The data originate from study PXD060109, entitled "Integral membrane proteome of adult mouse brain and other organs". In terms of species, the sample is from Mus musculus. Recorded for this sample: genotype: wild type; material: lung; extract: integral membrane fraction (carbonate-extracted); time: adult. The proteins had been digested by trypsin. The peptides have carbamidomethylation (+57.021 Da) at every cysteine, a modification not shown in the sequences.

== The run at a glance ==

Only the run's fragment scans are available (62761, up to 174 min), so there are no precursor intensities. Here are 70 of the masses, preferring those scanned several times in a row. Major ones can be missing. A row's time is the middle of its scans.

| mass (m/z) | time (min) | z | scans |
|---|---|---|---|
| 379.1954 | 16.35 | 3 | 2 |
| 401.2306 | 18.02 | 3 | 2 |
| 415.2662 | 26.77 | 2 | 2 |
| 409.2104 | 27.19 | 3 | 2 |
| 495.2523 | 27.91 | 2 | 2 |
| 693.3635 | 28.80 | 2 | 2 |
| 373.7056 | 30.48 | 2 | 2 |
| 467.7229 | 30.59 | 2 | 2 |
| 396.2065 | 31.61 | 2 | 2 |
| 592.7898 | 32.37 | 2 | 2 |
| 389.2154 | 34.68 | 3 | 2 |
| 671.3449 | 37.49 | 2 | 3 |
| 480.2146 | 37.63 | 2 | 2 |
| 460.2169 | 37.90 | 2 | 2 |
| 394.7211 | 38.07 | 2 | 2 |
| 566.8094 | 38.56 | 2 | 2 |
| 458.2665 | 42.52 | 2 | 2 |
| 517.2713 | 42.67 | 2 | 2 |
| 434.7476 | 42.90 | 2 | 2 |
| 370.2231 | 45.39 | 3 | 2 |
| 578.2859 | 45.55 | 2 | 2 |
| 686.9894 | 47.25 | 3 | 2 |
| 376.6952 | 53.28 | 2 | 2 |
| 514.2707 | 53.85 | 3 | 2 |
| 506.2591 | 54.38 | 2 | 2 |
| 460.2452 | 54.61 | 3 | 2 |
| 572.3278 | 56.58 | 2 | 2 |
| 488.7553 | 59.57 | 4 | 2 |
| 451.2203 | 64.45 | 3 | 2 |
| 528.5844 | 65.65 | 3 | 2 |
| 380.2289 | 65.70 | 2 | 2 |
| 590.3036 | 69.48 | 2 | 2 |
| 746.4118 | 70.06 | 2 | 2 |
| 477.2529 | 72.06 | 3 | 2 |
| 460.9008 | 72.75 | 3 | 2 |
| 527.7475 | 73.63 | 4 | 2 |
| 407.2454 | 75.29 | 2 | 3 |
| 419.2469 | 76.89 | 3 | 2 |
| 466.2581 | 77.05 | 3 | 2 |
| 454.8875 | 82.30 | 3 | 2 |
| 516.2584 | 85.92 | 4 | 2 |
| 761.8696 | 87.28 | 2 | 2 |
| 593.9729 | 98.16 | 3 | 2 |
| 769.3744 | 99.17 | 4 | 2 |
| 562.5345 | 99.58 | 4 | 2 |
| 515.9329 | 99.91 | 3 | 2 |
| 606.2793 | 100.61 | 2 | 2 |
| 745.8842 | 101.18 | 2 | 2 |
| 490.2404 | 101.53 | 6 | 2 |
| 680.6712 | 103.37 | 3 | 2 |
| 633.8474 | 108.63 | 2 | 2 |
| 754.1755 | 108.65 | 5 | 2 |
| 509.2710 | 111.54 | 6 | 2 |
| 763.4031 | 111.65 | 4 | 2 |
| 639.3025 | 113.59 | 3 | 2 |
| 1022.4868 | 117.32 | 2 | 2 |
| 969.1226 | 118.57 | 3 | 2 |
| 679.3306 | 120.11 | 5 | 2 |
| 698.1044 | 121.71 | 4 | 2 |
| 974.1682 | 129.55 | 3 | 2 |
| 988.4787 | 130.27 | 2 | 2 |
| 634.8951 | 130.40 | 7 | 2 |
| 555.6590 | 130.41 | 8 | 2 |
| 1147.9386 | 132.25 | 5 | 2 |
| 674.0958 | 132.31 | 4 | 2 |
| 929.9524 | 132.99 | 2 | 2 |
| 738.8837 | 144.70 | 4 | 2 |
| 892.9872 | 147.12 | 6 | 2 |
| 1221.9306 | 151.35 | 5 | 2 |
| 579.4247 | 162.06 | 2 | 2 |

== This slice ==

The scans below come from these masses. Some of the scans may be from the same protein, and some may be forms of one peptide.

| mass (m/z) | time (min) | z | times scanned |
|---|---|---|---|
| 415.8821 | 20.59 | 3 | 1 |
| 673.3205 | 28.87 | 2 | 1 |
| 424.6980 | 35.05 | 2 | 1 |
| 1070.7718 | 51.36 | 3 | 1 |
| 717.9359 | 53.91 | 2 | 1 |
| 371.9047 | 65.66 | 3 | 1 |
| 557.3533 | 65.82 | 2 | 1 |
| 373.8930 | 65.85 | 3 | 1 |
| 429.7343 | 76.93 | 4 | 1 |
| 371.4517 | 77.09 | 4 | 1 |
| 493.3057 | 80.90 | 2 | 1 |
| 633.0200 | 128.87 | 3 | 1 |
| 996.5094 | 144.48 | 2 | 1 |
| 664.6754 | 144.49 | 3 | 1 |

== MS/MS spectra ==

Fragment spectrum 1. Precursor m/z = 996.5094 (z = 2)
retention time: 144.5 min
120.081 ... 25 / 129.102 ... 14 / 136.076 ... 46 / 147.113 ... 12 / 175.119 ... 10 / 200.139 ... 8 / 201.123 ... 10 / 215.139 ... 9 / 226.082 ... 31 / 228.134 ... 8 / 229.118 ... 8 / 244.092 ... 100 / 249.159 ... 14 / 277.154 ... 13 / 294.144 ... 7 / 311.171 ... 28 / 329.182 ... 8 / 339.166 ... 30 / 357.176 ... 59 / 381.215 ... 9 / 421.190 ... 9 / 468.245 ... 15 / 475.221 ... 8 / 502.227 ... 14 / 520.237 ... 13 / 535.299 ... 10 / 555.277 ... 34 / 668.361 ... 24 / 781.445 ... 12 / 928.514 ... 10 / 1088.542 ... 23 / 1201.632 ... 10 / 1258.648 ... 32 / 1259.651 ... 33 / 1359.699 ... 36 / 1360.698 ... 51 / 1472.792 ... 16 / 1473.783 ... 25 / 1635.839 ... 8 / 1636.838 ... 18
Hits:
  ENIYLTGLCFLLSSSFK [99%]
From: Integrin alpha-X (Itgax, Q9QXH4)
Ions assigned:
- imm F, 120.081
- y1-H2O+, 129.102
- imm Y, 136.076
- y1+, 147.113
- int. NI-CO, 200.139
- int. LS, 201.123
- int. LT, 215.139
- b2-H2O+, 226.082
- int. NI, 228.134
- b2+, 244.092
- y2-NH3+, 277.154
- a3+, 329.182
- b3-H2O+, 339.166
- b3+, 357.176
- y3+, 381.215
- int. LCF, 421.190
- y4+, 468.245
- b4-H2O+, 502.227
- b4+, 520.237
- y5+, 555.277
- y6+, 668.361
- y7+, 781.445
- y8+, 928.514
- y9+, 1088.542
- y10+, 1201.632
- y11+, 1258.648
- y11+ 13C, 1259.651
- y12+, 1359.699
- y12+ 13C, 1360.698
- y13+, 1472.792
- y13+ 13C, 1473.783
- y14+, 1635.839

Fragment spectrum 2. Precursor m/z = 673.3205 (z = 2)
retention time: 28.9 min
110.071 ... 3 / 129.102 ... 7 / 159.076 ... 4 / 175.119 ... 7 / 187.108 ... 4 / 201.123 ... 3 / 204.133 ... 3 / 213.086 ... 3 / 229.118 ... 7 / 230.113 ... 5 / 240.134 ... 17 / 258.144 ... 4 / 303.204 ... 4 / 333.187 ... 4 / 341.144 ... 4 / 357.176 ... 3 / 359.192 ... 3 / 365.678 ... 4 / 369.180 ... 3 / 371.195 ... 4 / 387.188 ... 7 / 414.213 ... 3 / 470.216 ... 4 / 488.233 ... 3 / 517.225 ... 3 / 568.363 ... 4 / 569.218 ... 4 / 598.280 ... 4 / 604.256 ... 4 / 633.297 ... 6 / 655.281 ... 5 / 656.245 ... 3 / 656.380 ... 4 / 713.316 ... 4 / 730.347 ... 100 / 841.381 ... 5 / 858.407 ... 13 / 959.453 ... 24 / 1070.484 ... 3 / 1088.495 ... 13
Hits:
  ASVETQPGNEASR [99%]
From: Histocompatibility 2, O region beta locus (H2-Ob, O35424)
Ions assigned:
- b2+, 159.076
- y1+, 175.119
- int. SV, 187.108
- int. VE-CO, 201.123
- int. VE, 229.118
- int. TQ, 230.113
- b3-H2O+, 240.134
- b3+, 258.144
- y3+, 333.187
- a4+, 359.192
- y7++, 365.678
- b4-H2O+, 369.180
- b4+, 387.188
- b5-H2O+, 470.216
- b5+, 488.233
- b6-H2O+, 598.280
- y6+, 633.297
- y7-NH3+, 713.316
- y7+, 730.347
- y8-NH3+, 841.381
- y8+, 858.407
- y9+, 959.453
- y10-H2O+, 1070.484
- y10+, 1088.495

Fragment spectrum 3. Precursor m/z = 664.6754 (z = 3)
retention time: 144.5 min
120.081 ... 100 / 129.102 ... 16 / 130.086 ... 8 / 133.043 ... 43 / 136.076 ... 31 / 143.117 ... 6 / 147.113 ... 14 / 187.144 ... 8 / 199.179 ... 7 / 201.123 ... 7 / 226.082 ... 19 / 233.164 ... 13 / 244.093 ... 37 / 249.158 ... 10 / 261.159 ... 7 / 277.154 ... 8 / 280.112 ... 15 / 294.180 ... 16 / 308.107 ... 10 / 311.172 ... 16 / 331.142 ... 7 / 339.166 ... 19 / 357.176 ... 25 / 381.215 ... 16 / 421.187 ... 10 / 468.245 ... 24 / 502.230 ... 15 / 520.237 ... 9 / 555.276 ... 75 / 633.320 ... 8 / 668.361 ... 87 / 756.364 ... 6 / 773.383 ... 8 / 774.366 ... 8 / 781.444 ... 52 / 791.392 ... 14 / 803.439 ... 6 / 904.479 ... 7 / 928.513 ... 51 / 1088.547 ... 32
Same neutral mass as scan 1, at another charge and at about the same time. Recurring here: that scan's y1+, y3+, y4+, y5+, y6+, y7+, y8+ and y9+.
Hits:
  ENIYLTGLCFLLSSSFK [99%]
From: Integrin alpha-X (Itgax, Q9QXH4)
Ions assigned:
- imm F, 120.081
- y1-H2O+, 129.102
- y1-NH3+, 130.086
- imm C(cam), 133.043
- imm Y, 136.076
- y1+, 147.113
- int. LS, 201.123
- b2-H2O+, 226.082
- int. FL-CO, 233.164
- b2+, 244.093
- int. FL, 261.159
- y2-NH3+, 277.154
- int. CF-CO, 280.112
- y2+, 294.180
- int. CF, 308.107
- int. GLC, 331.142
- b3-H2O+, 339.166
- b3+, 357.176
- y3+, 381.215
- int. LCF, 421.187
- y4+, 468.245
- b4-H2O+, 502.230
- b4+, 520.237
- y5+, 555.276
- b5+, 633.320
- y6+, 668.361
- b7-H2O+, 773.383
- b7-NH3+, 774.366
- y7+, 781.444
- b7+, 791.392
- b8+, 904.479
- y8+, 928.513
- y9+, 1088.547

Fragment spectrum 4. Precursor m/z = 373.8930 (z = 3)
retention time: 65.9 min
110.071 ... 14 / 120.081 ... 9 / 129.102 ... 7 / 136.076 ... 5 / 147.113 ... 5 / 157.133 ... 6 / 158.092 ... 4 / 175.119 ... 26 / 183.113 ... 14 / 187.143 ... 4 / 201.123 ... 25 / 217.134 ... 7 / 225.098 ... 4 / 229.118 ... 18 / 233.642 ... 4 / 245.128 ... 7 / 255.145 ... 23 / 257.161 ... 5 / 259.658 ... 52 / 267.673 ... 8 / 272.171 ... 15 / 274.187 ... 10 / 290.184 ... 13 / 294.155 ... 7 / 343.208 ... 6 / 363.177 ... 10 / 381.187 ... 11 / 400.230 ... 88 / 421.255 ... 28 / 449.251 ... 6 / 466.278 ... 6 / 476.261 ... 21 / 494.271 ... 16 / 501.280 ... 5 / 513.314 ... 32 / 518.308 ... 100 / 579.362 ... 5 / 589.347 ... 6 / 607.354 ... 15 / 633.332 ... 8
Hits:
  GVHSLILGAPR [99%]
From: Integrin alpha-X (Itgax, Q9QXH4) (or a close relative)
Ions assigned:
- imm H, 110.071
- a2+, 129.102
- y1-NH3+, 158.092
- y1+, 175.119
- int. SL-H2O, 183.113
- int. SL, 201.123
- int. HS, 225.098
- y2-NH3+, 255.145
- y5++, 257.161
- y2+, 272.171
- b3+, 294.155
- y3+, 343.208
- b4-H2O+, 363.177
- b4+, 381.187
- y4+, 400.230
- a5+, 466.278
- b5-H2O+, 476.261
- b5+, 494.271
- y5+, 513.314
- a6+, 579.362
- b6-H2O+, 589.347
- b6+, 607.354

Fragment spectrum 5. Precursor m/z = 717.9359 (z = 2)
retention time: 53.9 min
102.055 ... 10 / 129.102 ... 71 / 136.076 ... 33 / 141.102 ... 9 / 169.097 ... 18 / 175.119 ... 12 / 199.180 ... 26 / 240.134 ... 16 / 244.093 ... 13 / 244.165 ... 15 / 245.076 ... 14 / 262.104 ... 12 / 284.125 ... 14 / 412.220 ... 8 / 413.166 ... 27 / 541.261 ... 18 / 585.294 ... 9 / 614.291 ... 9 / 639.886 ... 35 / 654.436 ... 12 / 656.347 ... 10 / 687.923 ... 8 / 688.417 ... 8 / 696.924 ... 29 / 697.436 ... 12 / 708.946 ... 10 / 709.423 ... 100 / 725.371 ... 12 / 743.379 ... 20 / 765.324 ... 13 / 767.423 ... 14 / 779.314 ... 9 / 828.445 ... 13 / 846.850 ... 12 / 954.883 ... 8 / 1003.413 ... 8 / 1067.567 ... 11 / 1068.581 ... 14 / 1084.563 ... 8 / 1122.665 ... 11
Hits: no confident match

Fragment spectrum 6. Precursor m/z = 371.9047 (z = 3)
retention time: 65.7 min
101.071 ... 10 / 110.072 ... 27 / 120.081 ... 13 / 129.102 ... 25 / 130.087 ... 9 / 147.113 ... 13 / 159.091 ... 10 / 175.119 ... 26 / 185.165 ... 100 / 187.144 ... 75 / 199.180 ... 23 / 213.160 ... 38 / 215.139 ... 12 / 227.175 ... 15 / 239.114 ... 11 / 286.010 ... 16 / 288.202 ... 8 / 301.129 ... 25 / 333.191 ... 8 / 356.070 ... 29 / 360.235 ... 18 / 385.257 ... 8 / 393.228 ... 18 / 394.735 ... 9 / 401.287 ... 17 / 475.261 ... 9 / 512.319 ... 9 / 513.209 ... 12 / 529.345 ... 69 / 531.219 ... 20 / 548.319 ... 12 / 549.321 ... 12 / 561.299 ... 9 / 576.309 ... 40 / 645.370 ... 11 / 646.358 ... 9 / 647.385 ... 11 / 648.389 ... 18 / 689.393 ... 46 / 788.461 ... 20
Hits:
  VLIVITDGRK [99%]
From: Integrin alpha-X (Itgax, Q9QXH4)
Ions assigned:
- y1-H2O+, 129.102
- y1-NH3+, 130.087
- y1+, 147.113
- a2+, 185.165
- b2+, 213.160
- y3+, 360.235
- y7++, 394.735
- y4+, 475.261
- y5+, 576.309
- y6+, 689.393
- y7+, 788.461

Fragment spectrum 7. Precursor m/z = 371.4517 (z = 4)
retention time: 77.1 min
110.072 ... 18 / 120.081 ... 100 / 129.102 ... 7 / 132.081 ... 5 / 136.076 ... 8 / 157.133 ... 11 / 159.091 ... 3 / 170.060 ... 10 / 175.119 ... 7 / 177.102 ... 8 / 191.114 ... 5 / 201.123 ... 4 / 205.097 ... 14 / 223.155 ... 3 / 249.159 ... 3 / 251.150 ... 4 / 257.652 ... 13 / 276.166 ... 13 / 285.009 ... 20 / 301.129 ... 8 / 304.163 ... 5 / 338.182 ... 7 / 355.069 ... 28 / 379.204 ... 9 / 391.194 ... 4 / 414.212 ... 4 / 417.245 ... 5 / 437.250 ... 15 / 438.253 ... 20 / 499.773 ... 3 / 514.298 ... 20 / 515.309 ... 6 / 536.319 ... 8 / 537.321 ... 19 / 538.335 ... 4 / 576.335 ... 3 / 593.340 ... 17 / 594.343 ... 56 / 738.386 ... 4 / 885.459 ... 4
Hits:
  ALYHLFSHPIER [99%]
From: Transmembrane protein 231 (Tmem231, Q3U284)
Ions assigned:
- imm H, 110.072
- imm F, 120.081
- imm Y, 136.076
- a2+, 157.133
- y1+, 175.119
- int. HL-CO, 223.155
- int. HL, 251.150
- y4++, 257.652
- int. YH, 301.129
- y2+, 304.163
- y9+++, 379.204
- int. LYH, 414.212
- y3+, 417.245
- y8++, 499.773
- y4+, 514.298
- y6+, 738.386
- y7+, 885.459

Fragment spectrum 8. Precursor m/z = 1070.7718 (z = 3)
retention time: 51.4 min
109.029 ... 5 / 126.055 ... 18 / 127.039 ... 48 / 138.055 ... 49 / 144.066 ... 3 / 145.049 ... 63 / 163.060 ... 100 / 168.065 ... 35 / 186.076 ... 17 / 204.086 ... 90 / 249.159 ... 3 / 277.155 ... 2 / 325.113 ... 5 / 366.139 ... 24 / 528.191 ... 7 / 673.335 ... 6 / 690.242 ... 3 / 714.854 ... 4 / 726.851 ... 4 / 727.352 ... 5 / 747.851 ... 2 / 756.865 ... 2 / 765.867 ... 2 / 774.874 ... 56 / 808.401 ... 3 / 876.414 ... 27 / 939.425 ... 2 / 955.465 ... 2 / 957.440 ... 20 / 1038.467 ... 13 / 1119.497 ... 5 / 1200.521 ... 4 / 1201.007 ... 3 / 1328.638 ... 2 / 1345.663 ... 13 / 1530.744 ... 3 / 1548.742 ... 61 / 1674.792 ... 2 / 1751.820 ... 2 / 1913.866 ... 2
Hits:
  YLN[+1864.6342]FSTSEKEK [90%]
From: Integrin alpha-X (Itgax, Q9QXH4)
Ions assigned:
- oxonium HexNAc fragment, 138.055
- oxonium HexNAc fragment, 144.066
- oxonium HexNAc-2H2O, 168.065
- oxonium HexNAc-H2O, 186.076
- oxonium HexNAc, 204.086
- a2+, 249.159
- b2+, 277.155
- oxonium HexHexNAc, 366.139
- oxonium Hex2HexNAc, 528.191
- Y0++, 673.335
- Y1++, 774.874
- y7+, 808.401
- Y2++, 876.414
- y8+, 955.465
- Y3++, 957.440
- Y4++, 1038.467
- Y5++, 1119.497
- Y0+, 1345.663
- Y1+, 1548.742
- Y2+, 1751.820
- Y3+, 1913.866

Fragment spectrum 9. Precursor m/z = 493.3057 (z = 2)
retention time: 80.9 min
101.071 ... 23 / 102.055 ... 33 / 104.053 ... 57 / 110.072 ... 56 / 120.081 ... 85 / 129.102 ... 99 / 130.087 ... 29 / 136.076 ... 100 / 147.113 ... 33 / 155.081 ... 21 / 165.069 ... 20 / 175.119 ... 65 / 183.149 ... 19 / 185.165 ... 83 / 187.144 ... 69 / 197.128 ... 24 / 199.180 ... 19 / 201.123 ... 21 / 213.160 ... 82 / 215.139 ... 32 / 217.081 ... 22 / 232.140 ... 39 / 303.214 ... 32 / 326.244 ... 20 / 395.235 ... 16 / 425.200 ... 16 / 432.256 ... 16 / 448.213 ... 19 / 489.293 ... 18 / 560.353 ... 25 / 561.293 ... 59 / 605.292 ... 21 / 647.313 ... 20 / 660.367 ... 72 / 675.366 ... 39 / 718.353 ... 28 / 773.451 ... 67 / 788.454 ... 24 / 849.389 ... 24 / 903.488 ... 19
Against scan 6, this peptide measures about 128.10 Da lighter. Shared peaks include that scan's b2+. Moved by the same mass: that scan's y3+ to 232.140 (y2+ here), y5+ to 448.213 (y4+ here), y6+ to 561.293 (y5+ here), y7+ to 660.367 (y6+ here).
Hits:
  VLIVITDGR [98%]
From: Integrin alpha-X (Itgax, Q9QXH4) (or a close relative)
Ions assigned:
- y1+, 175.119
- a2+, 185.165
- b2+, 213.160
- y2+, 232.140
- b3+, 326.244
- y4+, 448.213
- y5+, 561.293
- y6+, 660.367
- y7+, 773.451

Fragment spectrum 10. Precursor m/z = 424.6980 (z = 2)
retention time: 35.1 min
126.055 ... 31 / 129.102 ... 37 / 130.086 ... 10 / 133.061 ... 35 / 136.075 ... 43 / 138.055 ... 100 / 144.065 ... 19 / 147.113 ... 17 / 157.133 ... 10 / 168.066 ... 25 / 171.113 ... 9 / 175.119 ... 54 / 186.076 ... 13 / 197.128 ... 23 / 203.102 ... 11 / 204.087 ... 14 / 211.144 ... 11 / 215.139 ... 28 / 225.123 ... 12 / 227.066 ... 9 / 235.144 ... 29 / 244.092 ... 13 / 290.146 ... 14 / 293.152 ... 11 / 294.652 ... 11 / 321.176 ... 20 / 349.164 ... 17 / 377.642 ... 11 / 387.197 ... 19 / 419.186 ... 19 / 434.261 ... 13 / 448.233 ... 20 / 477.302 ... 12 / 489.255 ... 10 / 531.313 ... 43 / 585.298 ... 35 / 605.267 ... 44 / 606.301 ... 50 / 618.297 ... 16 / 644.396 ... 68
Hits:
  TERDGDR [50%]
From: Nutritionally-regulated adipose and cardiac-enriched protein (Nrac, Q8BNX7), if the peptide is right
Ions assigned:
- y1+, 175.119
- a2+, 203.102
- y2+, 290.146
- b3+, 387.197
- y5+, 618.297

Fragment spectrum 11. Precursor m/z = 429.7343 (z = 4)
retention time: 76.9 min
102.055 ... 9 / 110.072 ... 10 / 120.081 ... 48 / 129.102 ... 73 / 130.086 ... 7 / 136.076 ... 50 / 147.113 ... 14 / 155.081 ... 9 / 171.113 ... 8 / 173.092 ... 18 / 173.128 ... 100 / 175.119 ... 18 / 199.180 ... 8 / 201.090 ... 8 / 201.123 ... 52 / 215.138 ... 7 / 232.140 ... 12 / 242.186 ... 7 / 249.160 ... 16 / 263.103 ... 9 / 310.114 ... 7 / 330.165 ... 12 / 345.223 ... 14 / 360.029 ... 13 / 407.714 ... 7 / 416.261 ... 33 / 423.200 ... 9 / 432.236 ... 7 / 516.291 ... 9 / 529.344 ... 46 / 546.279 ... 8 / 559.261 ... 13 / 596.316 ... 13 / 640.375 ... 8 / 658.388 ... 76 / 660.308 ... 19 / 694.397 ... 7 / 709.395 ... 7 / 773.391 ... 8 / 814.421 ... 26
Hits:
  LKPTQFDLLTHM[+15.9949]QK [90%]
From: Integrin alpha-X (Itgax, Q9QXH4)
Ions assigned:
- imm H, 110.072
- imm F, 120.081
- y1-H2O+, 129.102
- y1-NH3+, 130.086
- y1+, 147.113
- b2+, 242.186
- b11+++, 432.236
- y4+, 559.261
- y5+, 660.308
- y6-CH4SO+, 709.395
- y6+, 773.391

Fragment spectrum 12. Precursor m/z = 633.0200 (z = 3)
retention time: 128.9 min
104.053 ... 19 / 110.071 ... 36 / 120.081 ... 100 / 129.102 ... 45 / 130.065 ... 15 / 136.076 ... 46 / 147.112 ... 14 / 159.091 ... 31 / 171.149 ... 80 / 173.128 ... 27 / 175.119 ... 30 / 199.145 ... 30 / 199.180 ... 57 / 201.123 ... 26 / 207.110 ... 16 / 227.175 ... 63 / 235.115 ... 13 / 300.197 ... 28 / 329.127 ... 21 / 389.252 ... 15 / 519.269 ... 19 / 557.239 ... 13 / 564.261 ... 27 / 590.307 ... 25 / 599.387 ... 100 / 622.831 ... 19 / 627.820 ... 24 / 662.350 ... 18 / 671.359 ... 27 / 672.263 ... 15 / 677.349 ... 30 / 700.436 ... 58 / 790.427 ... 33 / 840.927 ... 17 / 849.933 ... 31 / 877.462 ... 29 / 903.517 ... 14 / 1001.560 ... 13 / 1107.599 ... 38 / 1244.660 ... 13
Hits:
  LLLPACVEDSVTPITLR [90%]
From: Integrin alpha-X (Itgax, Q9QXH4)
Ions assigned:
- y1+, 175.119
- a2+, 199.180
- b2+, 227.175
- y5++, 300.197
- int. PAC, 329.127
- y3+, 389.252
- int. PACVE, 557.239
- y5+, 599.387
- int. PACVED, 672.263
- y6+, 700.436
- y9+, 1001.560
Probable second peptide in the scan: VVEDLPHGFLSLAALCR/3 at m/z 633.01, with b2+ 199.145, y4+ 519.269, y5+ 590.307, y7+ 790.427, y10+ 1107.599, y11+ 1244.660

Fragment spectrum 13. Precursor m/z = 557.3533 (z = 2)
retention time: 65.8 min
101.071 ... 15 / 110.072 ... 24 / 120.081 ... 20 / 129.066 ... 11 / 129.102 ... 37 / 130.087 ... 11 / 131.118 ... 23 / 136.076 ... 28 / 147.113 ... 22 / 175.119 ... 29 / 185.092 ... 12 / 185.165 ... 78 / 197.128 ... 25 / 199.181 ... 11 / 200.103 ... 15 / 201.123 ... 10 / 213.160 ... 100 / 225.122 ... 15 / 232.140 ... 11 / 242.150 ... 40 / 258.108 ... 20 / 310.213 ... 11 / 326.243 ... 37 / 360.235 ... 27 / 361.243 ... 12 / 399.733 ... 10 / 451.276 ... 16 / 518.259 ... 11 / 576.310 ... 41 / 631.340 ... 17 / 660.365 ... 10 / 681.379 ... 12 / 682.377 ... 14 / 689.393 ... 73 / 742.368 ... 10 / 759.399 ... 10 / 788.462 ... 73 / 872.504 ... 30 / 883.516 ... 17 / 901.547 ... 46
Same neutral mass as scan 6, at another charge and at about the same time. Recurring here: that scan's b2+, y1+, y3+, y5+, y6+ and y7+.
Hits:
  VLIVITDGRK [99%]
From: Integrin alpha-X (Itgax, Q9QXH4)
Ions assigned:
- y1-H2O+, 129.102
- y1-NH3+, 130.087
- y1+, 147.113
- a2+, 185.165
- b2+, 213.160
- b3+, 326.243
- y3+, 360.235
- y8++, 451.276
- y5+, 576.310
- y6+, 689.393
- y7+, 788.462
- y8+, 901.547

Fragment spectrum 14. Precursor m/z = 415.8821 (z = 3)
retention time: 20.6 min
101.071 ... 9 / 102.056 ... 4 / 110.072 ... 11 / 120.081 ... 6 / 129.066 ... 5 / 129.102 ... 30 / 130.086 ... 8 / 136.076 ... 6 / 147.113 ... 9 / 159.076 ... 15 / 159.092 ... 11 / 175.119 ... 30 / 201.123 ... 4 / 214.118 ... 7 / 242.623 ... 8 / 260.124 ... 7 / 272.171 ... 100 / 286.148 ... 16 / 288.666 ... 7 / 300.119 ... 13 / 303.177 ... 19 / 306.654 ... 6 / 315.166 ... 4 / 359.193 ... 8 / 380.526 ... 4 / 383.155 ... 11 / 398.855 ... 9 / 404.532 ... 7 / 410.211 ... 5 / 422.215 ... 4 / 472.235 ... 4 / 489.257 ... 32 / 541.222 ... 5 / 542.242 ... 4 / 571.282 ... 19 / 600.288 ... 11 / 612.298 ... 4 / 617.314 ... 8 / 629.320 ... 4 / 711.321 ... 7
Hits:
  KKEDQQWQR [99%]
From: Integrin alpha-X (Itgax, Q9QXH4)
Ions assigned:
- imm Q, 101.071
- imm E, 102.056
- b2++, 129.102
- imm W, 159.092
- y1+, 175.119
- b4-NH3++, 242.623
- y2-NH3+, 286.148
- y2+, 303.177
- b5-NH3++, 306.654
- b5++, 315.166
- precursor-NH3+++, 410.211
- b7++, 472.235
- y3+, 489.257
- y4-NH3+, 600.288
- b5-NH3+, 612.298
- y4+, 617.314
- b5+, 629.320

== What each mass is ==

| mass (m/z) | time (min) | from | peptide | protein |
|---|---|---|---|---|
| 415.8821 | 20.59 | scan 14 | KKEDQQWQR | Itgax |
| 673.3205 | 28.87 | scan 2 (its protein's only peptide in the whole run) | ASVETQPGNEASR | H2-Ob (rests on one peptide) |
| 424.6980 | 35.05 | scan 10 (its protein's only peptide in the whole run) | TERDGDR (uncertain) | Nrac, if the peptide is right (rests on one peptide) |
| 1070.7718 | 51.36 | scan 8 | YLN[+1864.6342]FSTSEKEK | Itgax |
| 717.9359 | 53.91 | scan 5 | unlabelled | - |
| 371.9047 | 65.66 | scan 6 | VLIVITDGRK | Itgax |
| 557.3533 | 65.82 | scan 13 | VLIVITDGRK | Itgax |
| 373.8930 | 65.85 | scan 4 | GVHSLILGAPR | Itgax (or a close relative) |
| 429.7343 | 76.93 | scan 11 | LKPTQFDLLTHM[+15.9949]QK | Itgax |
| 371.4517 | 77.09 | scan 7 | ALYHLFSHPIER | Tmem231 |
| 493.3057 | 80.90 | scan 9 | VLIVITDGR | Itgax (or a close relative) |
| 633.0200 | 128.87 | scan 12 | LLLPACVEDSVTPITLR | Itgax |
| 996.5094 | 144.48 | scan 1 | ENIYLTGLCFLLSSSFK | Itgax |
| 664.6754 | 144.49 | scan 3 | ENIYLTGLCFLLSSSFK | Itgax |

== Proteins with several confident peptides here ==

- Scans 1, 3, 4, 6, 8, 9, 11, 12, 13 and 14: 8 peptides of Integrin alpha-X (Itgax, Q9QXH4). These scans cover residues 118-134, 254-263, 417-427, 716-732, 840-848, 947-957 and 1012-1025 of its 1169 residues. 2 of the peptides could also come from a close relative.